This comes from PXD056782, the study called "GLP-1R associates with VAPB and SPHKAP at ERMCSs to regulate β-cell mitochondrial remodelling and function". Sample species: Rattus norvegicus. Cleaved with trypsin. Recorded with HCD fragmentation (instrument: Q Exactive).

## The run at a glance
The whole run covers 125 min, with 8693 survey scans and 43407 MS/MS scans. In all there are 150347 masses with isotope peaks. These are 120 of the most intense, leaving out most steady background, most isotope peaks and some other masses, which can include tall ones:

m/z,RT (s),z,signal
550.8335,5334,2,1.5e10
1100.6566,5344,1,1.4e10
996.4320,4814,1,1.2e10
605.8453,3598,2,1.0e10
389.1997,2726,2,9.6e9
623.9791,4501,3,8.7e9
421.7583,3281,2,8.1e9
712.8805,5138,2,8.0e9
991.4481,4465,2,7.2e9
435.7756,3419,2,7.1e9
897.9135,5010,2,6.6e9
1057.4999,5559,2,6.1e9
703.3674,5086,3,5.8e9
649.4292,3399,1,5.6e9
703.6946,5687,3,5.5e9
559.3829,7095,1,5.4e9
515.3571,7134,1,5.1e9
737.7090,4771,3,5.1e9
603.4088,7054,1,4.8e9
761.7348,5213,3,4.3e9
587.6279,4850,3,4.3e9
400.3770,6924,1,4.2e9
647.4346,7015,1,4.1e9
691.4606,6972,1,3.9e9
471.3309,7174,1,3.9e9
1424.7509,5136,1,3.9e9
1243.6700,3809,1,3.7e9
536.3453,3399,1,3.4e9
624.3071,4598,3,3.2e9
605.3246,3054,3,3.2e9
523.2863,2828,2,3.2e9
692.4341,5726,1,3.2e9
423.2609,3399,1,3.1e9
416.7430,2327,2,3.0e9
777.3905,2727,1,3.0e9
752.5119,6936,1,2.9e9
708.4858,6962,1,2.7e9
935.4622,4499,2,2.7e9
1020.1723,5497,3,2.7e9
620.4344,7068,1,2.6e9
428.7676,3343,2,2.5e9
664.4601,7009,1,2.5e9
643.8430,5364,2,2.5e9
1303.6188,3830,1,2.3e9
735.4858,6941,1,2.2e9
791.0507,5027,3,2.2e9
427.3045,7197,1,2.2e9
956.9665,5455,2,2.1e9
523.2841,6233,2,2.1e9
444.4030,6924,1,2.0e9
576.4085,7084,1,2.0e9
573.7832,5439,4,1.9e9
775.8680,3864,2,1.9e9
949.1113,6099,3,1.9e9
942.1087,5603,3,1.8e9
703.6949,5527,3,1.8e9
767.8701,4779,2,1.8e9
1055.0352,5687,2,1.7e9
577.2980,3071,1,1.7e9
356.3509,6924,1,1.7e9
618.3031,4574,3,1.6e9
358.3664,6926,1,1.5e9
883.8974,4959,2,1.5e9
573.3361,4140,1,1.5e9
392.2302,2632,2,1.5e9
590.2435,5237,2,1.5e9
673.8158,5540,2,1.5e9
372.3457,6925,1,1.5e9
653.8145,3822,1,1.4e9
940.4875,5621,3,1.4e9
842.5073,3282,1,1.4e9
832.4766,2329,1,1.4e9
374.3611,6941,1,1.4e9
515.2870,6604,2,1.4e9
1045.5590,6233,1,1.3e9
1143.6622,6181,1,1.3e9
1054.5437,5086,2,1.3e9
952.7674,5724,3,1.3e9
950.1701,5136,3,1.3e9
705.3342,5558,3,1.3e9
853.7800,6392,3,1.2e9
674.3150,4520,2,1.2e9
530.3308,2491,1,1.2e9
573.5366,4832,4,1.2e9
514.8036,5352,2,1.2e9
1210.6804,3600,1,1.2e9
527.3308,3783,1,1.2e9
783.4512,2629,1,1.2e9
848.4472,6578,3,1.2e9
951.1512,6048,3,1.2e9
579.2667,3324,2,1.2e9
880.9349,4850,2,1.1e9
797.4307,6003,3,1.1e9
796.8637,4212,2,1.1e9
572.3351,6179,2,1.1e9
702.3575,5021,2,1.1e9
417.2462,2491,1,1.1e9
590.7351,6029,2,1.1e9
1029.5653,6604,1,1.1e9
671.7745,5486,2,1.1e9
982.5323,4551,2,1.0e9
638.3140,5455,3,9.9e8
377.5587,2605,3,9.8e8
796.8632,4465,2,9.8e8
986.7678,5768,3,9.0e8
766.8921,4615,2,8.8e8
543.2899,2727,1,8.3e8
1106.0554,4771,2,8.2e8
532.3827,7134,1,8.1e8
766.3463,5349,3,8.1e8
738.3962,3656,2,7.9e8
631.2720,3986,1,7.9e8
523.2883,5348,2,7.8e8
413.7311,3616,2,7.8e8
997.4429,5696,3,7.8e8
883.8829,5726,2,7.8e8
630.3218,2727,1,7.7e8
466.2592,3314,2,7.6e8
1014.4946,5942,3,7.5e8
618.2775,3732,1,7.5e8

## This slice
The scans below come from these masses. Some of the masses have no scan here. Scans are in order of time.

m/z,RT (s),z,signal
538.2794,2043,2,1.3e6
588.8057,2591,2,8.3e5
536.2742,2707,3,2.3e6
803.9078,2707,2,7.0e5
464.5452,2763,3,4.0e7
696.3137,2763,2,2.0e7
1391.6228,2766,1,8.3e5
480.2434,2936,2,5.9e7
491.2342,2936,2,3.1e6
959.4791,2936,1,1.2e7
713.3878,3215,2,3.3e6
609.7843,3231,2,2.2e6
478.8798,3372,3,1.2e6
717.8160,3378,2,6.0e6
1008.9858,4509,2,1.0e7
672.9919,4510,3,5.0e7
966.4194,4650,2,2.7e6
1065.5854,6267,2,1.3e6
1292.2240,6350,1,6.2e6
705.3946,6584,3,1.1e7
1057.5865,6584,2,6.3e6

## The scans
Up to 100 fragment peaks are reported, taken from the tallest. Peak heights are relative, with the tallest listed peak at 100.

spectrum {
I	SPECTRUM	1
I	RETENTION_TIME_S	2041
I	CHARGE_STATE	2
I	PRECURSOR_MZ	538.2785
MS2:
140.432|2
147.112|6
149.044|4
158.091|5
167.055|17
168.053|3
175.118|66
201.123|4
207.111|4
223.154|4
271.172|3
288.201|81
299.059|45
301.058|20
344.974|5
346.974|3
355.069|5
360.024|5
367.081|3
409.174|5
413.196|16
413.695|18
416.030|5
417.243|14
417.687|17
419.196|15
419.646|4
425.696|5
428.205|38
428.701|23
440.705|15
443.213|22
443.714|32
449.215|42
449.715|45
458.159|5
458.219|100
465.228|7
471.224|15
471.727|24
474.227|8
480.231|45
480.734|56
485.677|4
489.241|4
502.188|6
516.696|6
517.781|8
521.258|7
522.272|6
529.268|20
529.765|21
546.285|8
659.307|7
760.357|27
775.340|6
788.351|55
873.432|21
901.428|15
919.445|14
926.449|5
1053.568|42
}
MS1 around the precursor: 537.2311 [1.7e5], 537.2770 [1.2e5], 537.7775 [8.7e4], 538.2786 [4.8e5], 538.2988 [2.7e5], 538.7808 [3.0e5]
Marked peaks:
y2: 288.201
y1: 175.118
b6: 788.351
a6: 760.357
precursor-NH3 2+: 529.765
precursor-H2O 2+: 529.268
y6 2+: 417.687
b7: 901.428
y3: 417.243
y7 2+: 474.227
y4: 546.285
y7-H2O 2+: 465.228
b5: 659.307
y1-NH3: 158.091
y6-NH3 2+: 409.174
y2-NH3: 271.172
Ranking:
- KLHEEELR + a sodium ion in place of a proton (+21.982 Da) (site open) (85%)

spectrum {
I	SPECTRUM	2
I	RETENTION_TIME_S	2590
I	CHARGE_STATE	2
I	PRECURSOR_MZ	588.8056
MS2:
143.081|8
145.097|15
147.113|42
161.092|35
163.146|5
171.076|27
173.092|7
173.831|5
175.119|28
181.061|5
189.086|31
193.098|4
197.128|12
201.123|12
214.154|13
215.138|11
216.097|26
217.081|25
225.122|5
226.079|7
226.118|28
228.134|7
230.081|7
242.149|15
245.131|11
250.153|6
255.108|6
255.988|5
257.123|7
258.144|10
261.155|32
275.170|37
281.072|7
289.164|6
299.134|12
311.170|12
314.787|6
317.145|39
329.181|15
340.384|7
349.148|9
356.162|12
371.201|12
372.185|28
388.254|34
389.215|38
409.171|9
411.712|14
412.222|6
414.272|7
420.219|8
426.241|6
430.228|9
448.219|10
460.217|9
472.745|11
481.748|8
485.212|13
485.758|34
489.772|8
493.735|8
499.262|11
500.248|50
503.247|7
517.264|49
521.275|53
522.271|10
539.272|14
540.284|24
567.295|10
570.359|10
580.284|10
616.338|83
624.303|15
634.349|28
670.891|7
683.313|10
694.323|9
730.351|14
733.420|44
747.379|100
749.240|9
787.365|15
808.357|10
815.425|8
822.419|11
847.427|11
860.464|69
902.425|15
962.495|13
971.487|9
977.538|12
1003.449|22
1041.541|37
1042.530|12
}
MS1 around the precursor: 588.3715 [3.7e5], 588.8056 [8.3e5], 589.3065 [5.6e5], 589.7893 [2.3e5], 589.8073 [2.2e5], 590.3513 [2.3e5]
Marked peaks:
y6: 747.379
y5: 616.338
y7: 860.464
y4-NH3: 500.248
y1: 147.113
b3: 317.145
y3: 389.215
a2: 161.092
y2: 261.155
b2: 189.086
y3-NH3: 372.185
b2-H2O: 171.076
internal SQ: 216.097
internal QL: 242.149
internal SQL: 329.181
y6-NH3: 730.351
internal QL-CO: 214.154
b3-H2O: 299.134
y3-H2O: 371.201
internal SQL-H2O: 311.170
internal LM: 245.131
y4-H2O: 499.262
b4: 430.228
internal SQLM: 460.217
y8-NH3: 971.487
internal QQ: 257.123
internal VQ: 228.134
b4-H2O: 412.222
Ranking:
- TSQLMVQQNK (99%)

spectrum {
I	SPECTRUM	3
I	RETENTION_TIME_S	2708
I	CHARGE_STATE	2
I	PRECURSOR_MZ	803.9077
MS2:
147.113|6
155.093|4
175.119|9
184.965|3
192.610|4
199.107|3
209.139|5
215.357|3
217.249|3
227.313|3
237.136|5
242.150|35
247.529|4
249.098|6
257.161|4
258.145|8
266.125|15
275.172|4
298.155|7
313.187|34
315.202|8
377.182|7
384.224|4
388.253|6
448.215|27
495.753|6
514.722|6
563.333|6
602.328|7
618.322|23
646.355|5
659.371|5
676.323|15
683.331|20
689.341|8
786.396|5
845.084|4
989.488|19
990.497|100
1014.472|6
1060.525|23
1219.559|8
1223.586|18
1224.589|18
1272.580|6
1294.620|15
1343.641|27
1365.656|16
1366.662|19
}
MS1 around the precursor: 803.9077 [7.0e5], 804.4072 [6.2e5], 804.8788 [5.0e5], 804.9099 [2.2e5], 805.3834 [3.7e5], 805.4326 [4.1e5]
Marked peaks:
b2: 242.150
b3: 313.187
b6: 618.322
y10: 1060.525
y13 2+: 683.331
b10: 989.488
y13 M+1: 1366.662
y11 M+1: 1224.589
y11: 1223.586
y13: 1365.656
y12: 1294.620
y2-NH3: 258.145
b12: 1219.559
y6: 689.341
internal AAYA: 377.182
y3: 388.253
y1: 147.113
b4: 384.224
y2-H2O: 257.161
y2: 275.172
Ranking:
- LQAAYAGDKADDIQK (99%)

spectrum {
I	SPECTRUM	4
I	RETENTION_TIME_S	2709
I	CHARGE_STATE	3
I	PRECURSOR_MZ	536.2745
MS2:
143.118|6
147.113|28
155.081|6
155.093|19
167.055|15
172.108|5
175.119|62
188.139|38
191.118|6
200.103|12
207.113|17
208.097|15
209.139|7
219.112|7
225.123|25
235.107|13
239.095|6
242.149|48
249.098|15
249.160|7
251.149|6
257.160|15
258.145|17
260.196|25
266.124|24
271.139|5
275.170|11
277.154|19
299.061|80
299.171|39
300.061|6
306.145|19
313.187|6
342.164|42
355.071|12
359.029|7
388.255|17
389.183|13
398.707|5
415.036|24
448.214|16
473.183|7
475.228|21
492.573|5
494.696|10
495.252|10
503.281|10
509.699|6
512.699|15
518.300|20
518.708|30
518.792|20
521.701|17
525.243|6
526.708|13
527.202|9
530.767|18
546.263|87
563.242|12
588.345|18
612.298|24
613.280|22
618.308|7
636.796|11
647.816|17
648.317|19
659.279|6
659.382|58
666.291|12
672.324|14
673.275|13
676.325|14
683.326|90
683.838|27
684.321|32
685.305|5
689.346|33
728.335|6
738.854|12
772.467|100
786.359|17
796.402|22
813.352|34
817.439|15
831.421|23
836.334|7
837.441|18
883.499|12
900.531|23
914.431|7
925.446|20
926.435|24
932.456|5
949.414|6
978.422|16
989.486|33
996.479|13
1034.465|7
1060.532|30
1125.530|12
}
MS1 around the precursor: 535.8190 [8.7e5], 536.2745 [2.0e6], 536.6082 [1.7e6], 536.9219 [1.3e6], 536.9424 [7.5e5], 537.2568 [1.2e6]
The same neutral mass as scan 3, in a different charge state and at about the same time. Recurring here: that scan's b2, b3, y1, y2, y3, y6 and y10.
Marked peaks:
b2: 242.149
y6: 689.346
y10: 1060.532
y1: 147.113
b2-NH3: 225.123
y11 2+: 612.298
internal AAY: 306.145
y12 2+ M+1: 648.317
y10 2+: 530.767
y2-NH3: 258.145
y12 2+: 647.816
y3: 388.255
y7: 817.439
y2-H2O: 257.160
y6-NH3: 672.324
y14-NH3 2+: 738.854
y2: 275.170
b10 2+: 495.252
y4: 503.281
y5: 618.308
b3: 313.187
internal QAA: 271.139
Ranking:
- LQAAYAGDKADDIQK (99%)
Probable second peptide in the scan: HQAFEAELHANADR (3+, m/z 536.92): y1 175.119, b2 266.124, y4 475.228, y5 546.263, y7 796.402, b7 813.352, y8 925.446, b8 926.435, y9 996.479, y10 1125.530

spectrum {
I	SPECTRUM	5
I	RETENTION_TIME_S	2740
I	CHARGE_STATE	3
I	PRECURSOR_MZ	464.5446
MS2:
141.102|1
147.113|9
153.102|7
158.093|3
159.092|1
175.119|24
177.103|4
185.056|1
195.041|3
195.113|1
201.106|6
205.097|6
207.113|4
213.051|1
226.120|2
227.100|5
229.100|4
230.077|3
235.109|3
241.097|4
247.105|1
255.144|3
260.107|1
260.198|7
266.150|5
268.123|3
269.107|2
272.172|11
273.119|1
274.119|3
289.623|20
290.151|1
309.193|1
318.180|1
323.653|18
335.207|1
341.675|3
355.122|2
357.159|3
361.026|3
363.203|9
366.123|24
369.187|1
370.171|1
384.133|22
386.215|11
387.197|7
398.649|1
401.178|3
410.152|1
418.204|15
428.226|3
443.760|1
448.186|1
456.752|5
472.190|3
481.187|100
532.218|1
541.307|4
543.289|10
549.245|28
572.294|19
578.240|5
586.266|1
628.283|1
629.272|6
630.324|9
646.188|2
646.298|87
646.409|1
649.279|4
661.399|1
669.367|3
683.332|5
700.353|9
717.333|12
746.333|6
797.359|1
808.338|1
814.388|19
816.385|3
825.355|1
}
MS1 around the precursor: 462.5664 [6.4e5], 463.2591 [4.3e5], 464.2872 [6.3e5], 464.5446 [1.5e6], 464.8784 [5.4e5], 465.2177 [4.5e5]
Marked peaks:
b4: 481.187
y5: 646.298
y4: 549.245
b3-H2O: 366.123
y1: 175.119
b3: 384.133
b5 2+: 289.623
y7: 814.388
y5 2+: 323.653
y3: 418.204
y6: 717.333
internal PPPA: 363.203
y5-NH3: 629.272
internal PM-CO: 201.106
b7: 746.333
b5: 578.240
internal PPA: 266.150
internal PM: 229.100
b4 2+: 241.097
y3-NH3: 401.178
internal PMQD: 472.190
y1-NH3: 158.093
internal PMQ: 357.159
b2: 269.107
internal MQ: 260.107
y4-NH3: 532.218
internal PP: 195.113
y7-NH3: 797.359
y2-NH3: 273.119
y5-H2O: 628.283
Ranking:
- HMDPPPAPMQDR (99%)

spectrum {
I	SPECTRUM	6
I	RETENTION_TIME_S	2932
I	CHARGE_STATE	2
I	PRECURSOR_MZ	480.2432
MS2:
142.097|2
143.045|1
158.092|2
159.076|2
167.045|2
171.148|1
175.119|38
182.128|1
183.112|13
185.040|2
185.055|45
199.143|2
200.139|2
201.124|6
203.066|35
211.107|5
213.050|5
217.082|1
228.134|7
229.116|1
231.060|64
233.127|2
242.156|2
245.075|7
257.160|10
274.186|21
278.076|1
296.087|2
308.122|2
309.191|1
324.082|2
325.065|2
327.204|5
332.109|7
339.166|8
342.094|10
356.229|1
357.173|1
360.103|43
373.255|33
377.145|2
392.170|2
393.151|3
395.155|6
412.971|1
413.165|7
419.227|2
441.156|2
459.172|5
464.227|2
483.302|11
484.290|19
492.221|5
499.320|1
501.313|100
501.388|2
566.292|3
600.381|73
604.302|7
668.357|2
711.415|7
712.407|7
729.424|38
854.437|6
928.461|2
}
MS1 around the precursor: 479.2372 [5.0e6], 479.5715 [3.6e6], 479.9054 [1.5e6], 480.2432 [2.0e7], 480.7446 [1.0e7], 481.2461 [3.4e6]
Marked peaks:
y4: 501.313
y5: 600.381
b2: 231.060
b3: 360.103
y6: 729.424
y1: 175.119
a2: 203.066
y3: 373.255
y2: 274.186
y4-NH3: 484.290
y4-H2O: 483.302
b3-H2O: 342.094
y2-NH3: 257.160
internal DE: 245.075
internal VQ: 228.134
y6-H2O: 711.415
a3: 332.109
internal EV-CO: 201.124
b4: 459.172
b2-H2O: 213.050
internal EV-H2O: 211.107
internal VQV: 327.204
y1-NH3: 158.092
internal VQ-CO: 200.139
b4-H2O: 441.156
internal VV: 199.143
y3-NH3: 356.229
internal EV: 229.116
internal DE-CO: 217.082
internal VV-CO: 171.148
Ranking:
- DDEVQVVR (99%)

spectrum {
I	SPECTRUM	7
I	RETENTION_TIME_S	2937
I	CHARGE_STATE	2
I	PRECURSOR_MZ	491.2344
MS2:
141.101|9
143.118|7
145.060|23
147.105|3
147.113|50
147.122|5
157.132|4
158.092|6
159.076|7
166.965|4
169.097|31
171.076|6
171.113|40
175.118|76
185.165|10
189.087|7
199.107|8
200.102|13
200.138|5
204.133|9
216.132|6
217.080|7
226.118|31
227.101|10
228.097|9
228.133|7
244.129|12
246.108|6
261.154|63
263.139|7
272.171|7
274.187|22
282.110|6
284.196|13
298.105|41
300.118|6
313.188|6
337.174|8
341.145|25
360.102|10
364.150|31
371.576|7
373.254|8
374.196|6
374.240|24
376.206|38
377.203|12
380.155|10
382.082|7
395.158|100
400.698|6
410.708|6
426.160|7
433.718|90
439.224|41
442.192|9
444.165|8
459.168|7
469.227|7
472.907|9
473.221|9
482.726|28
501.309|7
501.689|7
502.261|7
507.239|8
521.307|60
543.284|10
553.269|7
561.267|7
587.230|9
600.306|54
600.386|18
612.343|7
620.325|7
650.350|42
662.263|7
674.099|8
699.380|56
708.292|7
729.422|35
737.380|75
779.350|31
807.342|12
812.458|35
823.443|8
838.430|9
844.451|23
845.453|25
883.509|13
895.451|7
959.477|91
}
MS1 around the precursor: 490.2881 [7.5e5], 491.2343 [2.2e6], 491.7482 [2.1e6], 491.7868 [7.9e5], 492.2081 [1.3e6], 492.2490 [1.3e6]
Marked peaks:
y1: 175.118
y6: 729.422
a7: 779.350
precursor-NH3 2+: 482.726
y7 M+1: 845.453
y7: 844.451
y2: 274.187
y5: 600.386
b7: 807.342
y3: 373.254
b6: 708.292
b3: 382.082
y4: 501.309
y1-NH3: 158.092
Ranking:
- DDEVQVVR + a sodium ion in place of a proton (+21.982 Da) (site open) (40%)

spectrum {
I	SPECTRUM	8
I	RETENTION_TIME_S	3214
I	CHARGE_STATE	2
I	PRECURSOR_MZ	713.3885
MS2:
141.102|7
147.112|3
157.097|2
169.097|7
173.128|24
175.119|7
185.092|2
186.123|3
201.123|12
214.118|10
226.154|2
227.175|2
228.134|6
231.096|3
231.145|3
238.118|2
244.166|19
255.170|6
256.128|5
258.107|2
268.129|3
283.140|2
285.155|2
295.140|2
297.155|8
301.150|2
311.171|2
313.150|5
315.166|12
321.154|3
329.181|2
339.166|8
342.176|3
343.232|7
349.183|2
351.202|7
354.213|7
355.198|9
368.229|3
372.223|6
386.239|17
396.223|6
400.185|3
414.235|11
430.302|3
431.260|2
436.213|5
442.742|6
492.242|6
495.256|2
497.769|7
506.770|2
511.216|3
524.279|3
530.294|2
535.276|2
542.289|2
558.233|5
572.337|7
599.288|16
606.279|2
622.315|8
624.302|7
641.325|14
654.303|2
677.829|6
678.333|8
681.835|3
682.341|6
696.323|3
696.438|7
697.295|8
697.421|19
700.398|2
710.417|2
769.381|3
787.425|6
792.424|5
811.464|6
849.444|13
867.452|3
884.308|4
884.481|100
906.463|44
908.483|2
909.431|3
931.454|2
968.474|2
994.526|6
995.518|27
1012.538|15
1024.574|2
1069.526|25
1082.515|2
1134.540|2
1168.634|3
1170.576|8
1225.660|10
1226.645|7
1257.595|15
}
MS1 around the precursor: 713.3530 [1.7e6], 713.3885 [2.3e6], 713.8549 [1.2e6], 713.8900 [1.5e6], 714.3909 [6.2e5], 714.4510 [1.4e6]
Marked peaks:
y8: 884.481
y9-NH3: 995.518
a2: 173.128
y2: 244.166
a5: 386.239
y9: 1012.538
internal PSQSIQ: 641.325
b4: 315.166
b2: 201.123
b5: 414.235
internal GGV: 214.118
y12: 1225.660
y3-NH3: 355.198
b4-H2O: 297.155
b7-NH3: 622.315
y5: 572.337
y9-H2O 2+: 497.769
y3-H2O: 354.213
b5-H2O: 396.223
internal VQ: 228.134
y3: 372.223
y8 2+: 442.742
y9-H2O: 994.526
y7: 787.425
internal QPS: 313.150
b6-H2O: 524.279
internal GGVQ: 342.176
y11: 1168.634
y8-NH3: 867.452
y1: 147.112
y9 2+: 506.770
b6: 542.289
internal QSI-H2O: 311.171
y6: 700.398
internal QSI: 329.181
internal GV: 157.097
y2-H2O: 226.154
internal PS: 185.092
internal GVQ: 285.155
internal QPS-H2O: 295.140
Ranking:
- SLGGVQPSQSIQPK (99%)
Probable second peptide in the scan: GAEAANVTGPGGVPVK (2+, m/z 712.38): b3 258.107, y3 343.232, b5 400.185, y8 710.417, y9 811.464, y11 1024.574

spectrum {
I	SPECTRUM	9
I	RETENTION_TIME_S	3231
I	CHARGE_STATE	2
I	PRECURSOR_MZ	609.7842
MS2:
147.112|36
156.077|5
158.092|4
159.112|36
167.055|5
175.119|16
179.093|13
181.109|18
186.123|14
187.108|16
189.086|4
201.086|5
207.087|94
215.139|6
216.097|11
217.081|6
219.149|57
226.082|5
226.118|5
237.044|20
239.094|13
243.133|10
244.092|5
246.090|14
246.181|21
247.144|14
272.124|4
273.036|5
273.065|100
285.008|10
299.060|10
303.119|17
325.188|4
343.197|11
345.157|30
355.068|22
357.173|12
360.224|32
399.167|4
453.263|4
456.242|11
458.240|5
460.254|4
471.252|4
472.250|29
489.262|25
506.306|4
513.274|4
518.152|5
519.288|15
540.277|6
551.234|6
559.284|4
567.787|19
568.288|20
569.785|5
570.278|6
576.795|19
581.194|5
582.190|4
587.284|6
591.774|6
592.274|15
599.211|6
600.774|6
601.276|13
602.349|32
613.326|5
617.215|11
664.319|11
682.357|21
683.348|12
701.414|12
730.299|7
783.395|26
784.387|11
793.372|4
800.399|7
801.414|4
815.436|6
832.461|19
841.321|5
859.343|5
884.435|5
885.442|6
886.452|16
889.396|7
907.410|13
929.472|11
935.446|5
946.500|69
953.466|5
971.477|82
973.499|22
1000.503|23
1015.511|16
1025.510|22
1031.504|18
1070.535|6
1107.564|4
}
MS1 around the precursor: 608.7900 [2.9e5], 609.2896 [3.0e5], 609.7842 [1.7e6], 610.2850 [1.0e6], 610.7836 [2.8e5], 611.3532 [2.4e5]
Marked peaks:
b2: 273.065
y8: 946.500
y1: 147.112
y5: 602.349
y3: 360.224
internal NMV: 345.157
y4: 489.262
y2: 246.181
y7: 832.461
y6: 701.414
internal LEN: 357.173
internal VLEN: 456.242
y8-NH3: 929.472
b5: 617.215
y3-NH3: 343.197
b6: 730.299
y7-NH3: 815.436
precursor-H2O 2+: 600.774
b7: 859.343
b4: 518.152
internal NMVL: 458.240
y4-H2O: 471.252
Ranking:
- HC(diox)NMVLENVK (90%)

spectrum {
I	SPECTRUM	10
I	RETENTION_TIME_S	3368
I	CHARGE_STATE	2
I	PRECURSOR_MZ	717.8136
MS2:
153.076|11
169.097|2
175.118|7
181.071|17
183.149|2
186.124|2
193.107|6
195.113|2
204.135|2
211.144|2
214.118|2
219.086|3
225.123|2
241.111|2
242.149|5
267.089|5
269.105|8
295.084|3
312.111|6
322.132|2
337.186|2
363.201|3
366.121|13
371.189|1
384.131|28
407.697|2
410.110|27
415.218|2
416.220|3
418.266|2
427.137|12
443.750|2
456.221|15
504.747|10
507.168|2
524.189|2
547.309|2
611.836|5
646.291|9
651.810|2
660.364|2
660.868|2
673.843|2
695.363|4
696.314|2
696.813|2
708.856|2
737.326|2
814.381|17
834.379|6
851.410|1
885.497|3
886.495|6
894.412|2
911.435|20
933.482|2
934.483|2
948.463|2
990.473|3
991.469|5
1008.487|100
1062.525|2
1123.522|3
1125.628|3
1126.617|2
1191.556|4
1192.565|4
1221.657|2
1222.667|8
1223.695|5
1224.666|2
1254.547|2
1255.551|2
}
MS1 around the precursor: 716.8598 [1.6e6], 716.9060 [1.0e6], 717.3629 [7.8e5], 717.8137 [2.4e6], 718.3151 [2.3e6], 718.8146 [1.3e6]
Relative to scan 5, this peptide measures about 43.00 Da heavier. The peaks in common include scan 5's y1, y5 and y7. Shifted by that mass: that scan's b2 to 312.111, b3 to 427.137, b4 to 524.189.
Marked peaks:
y9: 1008.487
y8: 911.435
b1: 181.071
y7: 814.381
y8 2+: 456.221
b3: 427.137
a1: 153.076
y9 2+: 504.747
y5: 646.291
y1: 175.118
b2: 312.111
y9-NH3: 991.469
y9-H2O: 990.473
internal PPPA: 363.201
y10: 1123.522
y8-NH3: 894.412
internal PP: 195.113
y11 M+1: 1255.551
y7 2+: 407.697
y11: 1254.547
internal PA: 169.097
b4: 524.189
Ranking:
- (carb)-HMDPPPAPMQDR (90%)

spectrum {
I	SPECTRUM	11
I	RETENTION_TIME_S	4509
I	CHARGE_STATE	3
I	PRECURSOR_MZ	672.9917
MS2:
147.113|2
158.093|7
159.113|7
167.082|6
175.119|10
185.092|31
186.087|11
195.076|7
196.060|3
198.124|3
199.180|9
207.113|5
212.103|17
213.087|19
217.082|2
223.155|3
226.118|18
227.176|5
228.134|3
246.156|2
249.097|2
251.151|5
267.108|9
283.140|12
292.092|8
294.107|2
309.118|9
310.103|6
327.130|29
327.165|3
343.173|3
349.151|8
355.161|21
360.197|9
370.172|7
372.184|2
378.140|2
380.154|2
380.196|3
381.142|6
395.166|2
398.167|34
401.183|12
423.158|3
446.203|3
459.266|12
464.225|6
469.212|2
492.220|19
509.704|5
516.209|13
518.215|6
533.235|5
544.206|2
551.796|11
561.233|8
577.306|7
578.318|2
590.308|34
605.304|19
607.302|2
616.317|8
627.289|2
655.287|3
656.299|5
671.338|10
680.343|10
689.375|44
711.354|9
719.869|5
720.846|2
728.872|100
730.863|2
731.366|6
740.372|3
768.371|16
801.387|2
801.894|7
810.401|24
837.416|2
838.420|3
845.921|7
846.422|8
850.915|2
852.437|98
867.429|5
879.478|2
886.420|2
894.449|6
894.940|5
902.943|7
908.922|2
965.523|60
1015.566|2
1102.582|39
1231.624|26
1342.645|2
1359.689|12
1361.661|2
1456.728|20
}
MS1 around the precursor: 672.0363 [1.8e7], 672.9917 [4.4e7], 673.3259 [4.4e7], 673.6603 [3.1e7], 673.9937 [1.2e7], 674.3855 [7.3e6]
Marked peaks:
y12 2+: 728.872
y7: 852.437
y8: 965.523
y6: 689.375
y9: 1102.582
b4: 398.167
y5: 590.308
a2: 185.092
b3: 327.130
y10: 1231.624
y13 2+: 810.401
internal PQE: 355.161
y12: 1456.728
internal PQEH: 492.220
b2: 213.087
internal PQEHL: 605.304
internal PQ: 226.118
internal PN: 212.103
internal PQEHLY: 768.371
y4: 459.266
internal PNA: 283.140
y11: 1359.689
internal NA: 186.087
y9 2+: 551.796
y11-H2O 2+: 671.338
y11 2+: 680.343
y1: 175.119
b3-H2O: 309.118
internal EH: 267.108
y3: 360.197
y10 2+: 616.317
b5: 561.233
internal NAY: 349.151
y14 2+ M+1: 846.422
y15 2+: 902.943
y1-NH3: 158.093
b2-H2O: 195.076
y13-NH3 2+: 801.894
a4: 370.172
y14 2+: 845.921
b9-NH3 2+: 518.215
b4-NH3: 381.142
b3-NH3: 310.103
y12-H2O 2+: 719.869
internal HL: 251.151
a5: 533.235
internal PQ-CO: 198.124
internal HL-CO: 223.155
y3-NH3: 343.173
internal PNAY: 446.203
b4-H2O: 380.154
y11-NH3: 1342.645
internal QEH: 395.166
internal EH-H2O: 249.097
y14-NH3 2+: 837.416
y2: 246.156
b5-NH3: 544.206
Ranking:
- DPNAYPQEHLYVMVNAR (99%)

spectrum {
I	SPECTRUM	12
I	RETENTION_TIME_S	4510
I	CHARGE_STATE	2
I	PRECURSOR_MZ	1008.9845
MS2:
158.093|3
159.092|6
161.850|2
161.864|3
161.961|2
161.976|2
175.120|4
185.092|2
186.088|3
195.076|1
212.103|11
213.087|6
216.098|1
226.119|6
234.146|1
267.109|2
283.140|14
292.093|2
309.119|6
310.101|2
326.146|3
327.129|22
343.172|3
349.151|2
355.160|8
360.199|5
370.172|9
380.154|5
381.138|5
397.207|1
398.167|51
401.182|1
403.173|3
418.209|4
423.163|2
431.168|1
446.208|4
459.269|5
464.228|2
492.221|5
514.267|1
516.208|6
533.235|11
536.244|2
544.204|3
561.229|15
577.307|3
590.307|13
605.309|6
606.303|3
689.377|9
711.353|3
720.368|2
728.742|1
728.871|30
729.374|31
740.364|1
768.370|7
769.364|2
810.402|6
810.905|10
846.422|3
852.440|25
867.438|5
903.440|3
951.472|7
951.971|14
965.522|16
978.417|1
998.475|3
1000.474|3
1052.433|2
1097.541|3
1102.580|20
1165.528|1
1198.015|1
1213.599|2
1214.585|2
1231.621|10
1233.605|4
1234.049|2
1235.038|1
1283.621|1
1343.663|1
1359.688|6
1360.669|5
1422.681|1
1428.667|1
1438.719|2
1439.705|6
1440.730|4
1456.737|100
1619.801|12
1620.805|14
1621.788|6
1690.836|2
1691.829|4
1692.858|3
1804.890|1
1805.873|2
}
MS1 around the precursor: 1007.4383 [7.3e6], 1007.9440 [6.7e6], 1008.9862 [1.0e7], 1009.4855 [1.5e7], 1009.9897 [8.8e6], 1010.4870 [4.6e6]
The same neutral mass as scan 11, in a different charge state and at about the same time. Recurring here: scan 11's y7, y8, y9, y10, y11, y12, y12 2+ and y13 2+.
Marked peaks:
y12: 1456.737
b4: 398.167
y12 2+ M+1: 729.374
y12 2+: 728.871
y7: 852.440
b3: 327.129
y9: 1102.580
y8: 965.522
b5: 561.229
internal PNA: 283.140
y16 2+ M+1: 951.971
y13 M+1: 1620.805
y5: 590.307
y13: 1619.801
a5: 533.235
internal PN: 212.103
y10: 1231.621
y13 2+ M+1: 810.905
a4: 370.172
y6: 689.377
internal PQE: 355.160
y16 2+: 951.472
internal PQEHLY: 768.370
internal PQ: 226.119
b2: 213.087
y12-NH3: 1439.705
y13 2+: 810.402
b3-H2O: 309.119
y11: 1359.688
internal PQEH: 492.221
y3: 360.199
b4-H2O: 380.154
b4-NH3: 381.138
y4: 459.269
y1: 175.120
y14 M+1: 1691.829
precursor-NH3 2+: 1000.474
y1-NH3: 158.093
y3-NH3: 343.172
internal NA: 186.088
b5-NH3: 544.204
a2: 185.092
y12-H2O: 1438.719
internal NAY: 349.151
internal EH: 267.109
b9: 1052.433
y14: 1690.836
b3-NH3: 310.101
b10: 1165.528
y15: 1804.890
b2-H2O: 195.076
Ranking:
- DPNAYPQEHLYVMVNAR (99%)

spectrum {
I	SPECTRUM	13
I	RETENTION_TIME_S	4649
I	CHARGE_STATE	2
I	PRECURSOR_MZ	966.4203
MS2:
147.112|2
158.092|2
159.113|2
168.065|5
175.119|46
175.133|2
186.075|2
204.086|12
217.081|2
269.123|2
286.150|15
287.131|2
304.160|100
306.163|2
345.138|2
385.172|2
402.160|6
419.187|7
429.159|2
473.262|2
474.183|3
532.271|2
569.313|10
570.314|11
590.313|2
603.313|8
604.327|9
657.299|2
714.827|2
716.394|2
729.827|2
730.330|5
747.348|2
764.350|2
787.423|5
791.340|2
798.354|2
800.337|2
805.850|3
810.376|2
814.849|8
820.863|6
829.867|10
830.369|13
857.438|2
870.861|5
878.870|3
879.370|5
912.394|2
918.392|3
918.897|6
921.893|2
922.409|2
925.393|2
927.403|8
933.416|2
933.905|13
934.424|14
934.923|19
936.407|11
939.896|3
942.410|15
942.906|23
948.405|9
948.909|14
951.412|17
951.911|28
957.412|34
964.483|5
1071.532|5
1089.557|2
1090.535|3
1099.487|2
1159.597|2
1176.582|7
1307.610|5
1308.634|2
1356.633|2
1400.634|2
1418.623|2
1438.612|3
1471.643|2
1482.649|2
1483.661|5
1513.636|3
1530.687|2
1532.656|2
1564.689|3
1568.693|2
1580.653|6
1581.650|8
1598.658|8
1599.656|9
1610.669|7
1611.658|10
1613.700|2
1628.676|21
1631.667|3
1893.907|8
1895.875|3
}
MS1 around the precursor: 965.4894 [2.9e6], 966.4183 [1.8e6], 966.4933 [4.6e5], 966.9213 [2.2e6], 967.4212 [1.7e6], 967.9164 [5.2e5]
Marked peaks: no assignments
Ranking: no confident match

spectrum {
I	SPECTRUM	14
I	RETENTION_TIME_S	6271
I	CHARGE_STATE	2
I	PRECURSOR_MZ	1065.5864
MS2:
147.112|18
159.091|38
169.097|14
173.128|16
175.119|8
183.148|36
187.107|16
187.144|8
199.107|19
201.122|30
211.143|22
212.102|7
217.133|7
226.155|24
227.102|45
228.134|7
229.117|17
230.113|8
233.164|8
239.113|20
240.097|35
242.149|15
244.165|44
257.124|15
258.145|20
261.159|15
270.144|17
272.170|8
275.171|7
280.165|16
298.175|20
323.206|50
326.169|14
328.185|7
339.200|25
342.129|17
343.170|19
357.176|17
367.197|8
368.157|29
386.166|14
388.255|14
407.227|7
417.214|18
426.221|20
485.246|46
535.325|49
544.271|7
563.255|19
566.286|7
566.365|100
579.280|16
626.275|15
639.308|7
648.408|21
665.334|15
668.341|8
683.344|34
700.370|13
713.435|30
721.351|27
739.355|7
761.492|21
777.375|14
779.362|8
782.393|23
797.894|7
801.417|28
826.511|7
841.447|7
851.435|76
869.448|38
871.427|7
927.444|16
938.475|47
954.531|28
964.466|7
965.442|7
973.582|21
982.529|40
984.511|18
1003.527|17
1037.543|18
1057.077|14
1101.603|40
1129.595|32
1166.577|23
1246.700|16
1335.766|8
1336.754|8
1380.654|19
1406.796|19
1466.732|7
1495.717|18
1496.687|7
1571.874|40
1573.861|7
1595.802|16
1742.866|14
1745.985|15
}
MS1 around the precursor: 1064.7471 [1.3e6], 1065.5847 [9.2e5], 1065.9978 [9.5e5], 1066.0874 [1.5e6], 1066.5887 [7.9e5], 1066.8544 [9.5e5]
Marked peaks:
y4: 535.325
b2-NH3: 240.097
b3-H2O: 368.157
y6: 761.492
y5: 648.408
y2-NH3: 258.145
b2-H2O: 239.113
y12: 1406.796
y1: 147.112
b5-NH3: 579.280
b2: 257.124
precursor-NH3 2+: 1057.077
b3: 386.166
y3: 388.255
y11: 1335.766
y2: 275.171
Ranking:
- QQEPIQASNM(ox)ILLIFLQK (99%)

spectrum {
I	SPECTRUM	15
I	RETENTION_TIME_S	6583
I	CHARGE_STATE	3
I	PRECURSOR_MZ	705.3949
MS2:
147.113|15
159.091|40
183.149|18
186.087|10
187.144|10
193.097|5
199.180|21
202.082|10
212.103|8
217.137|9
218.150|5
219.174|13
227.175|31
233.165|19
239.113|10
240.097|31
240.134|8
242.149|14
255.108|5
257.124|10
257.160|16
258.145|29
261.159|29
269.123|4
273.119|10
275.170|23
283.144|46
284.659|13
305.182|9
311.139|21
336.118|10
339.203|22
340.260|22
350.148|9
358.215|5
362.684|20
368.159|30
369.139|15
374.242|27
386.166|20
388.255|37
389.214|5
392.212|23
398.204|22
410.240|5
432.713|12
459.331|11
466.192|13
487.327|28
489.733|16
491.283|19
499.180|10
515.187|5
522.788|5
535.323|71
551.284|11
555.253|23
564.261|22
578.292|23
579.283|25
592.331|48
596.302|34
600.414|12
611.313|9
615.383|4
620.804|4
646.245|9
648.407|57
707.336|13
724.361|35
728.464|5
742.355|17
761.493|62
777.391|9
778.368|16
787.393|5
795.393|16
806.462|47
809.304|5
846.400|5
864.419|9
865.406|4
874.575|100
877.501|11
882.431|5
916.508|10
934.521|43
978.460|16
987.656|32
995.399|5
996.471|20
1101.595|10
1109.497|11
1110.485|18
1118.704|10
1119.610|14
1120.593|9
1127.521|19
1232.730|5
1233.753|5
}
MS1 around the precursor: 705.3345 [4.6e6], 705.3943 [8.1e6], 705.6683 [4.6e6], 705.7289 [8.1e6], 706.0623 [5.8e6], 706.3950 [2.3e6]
Compared with scan 14, the neutral mass is about 16.00 Da lighter. Recurring here: that scan's b2, b3, y1, y2, y3, y4, y5 and y6.
Marked peaks:
y7: 874.575
y4: 535.323
y6: 761.493
y5: 648.407
y3: 388.255
b6: 724.361
b5: 596.302
y8: 987.656
b2-NH3: 240.097
internal IL: 227.175
b3-H2O: 368.159
y2-NH3: 258.145
internal IF: 261.159
internal LLIF: 487.327
internal LIF: 374.242
b5-NH3: 579.283
y2: 275.170
b5-H2O: 578.292
internal PIQ: 339.203
internal ILL: 340.260
internal IL-CO: 199.180
b9: 996.471
b3: 386.166
b10: 1127.521
internal IF-CO: 233.165
b10-NH3: 1110.485
y2-H2O: 257.160
b7-NH3: 778.368
b9-H2O: 978.460
b7: 795.393
b3-NH3: 369.139
y1: 147.113
internal IQ: 242.149
b6-NH3: 707.336
b4-NH3: 466.192
b10-H2O: 1109.497
b2: 257.124
y9: 1118.704
b2-H2O: 239.113
internal SN: 202.082
internal ASN: 273.119
b8-H2O: 864.419
internal PIQASN: 611.313
b7-H2O: 777.391
b8: 882.431
internal PIQA: 410.240
y10: 1232.730
internal ASN-H2O: 255.108
internal MIL: 358.215
b8-NH3: 865.406
Ranking:
- QQEPIQASNMILLIFLQK (99%)

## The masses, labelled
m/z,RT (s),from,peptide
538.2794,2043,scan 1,KLHEEELR + a sodium ion in place of a proton (+21.982 Da) (site open)
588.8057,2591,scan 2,TSQLMVQQNK
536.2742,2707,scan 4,LQAAYAGDKADDIQK
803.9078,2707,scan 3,LQAAYAGDKADDIQK
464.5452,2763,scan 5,HMDPPPAPMQDR
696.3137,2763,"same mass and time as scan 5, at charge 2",HMDPPPAPMQDR
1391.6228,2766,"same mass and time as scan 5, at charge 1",HMDPPPAPMQDR
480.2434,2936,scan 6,DDEVQVVR
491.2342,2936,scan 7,"DDEVQVVR, carrying a sodium ion in place of a proton (+21.982 Da) at an undetermined site (only a guess)"
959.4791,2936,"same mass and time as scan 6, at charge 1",DDEVQVVR
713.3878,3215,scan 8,SLGGVQPSQSIQPK
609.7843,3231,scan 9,HC(diox)NMVLENVK
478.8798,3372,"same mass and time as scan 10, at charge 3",(carb)-HMDPPPAPMQDR
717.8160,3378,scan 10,(carb)-HMDPPPAPMQDR
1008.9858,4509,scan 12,DPNAYPQEHLYVMVNAR
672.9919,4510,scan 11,DPNAYPQEHLYVMVNAR
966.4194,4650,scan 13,not assigned
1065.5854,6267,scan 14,QQEPIQASNM(ox)ILLIFLQK
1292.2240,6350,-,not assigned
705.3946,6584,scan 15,QQEPIQASNMILLIFLQK
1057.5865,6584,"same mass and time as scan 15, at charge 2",QQEPIQASNMILLIFLQK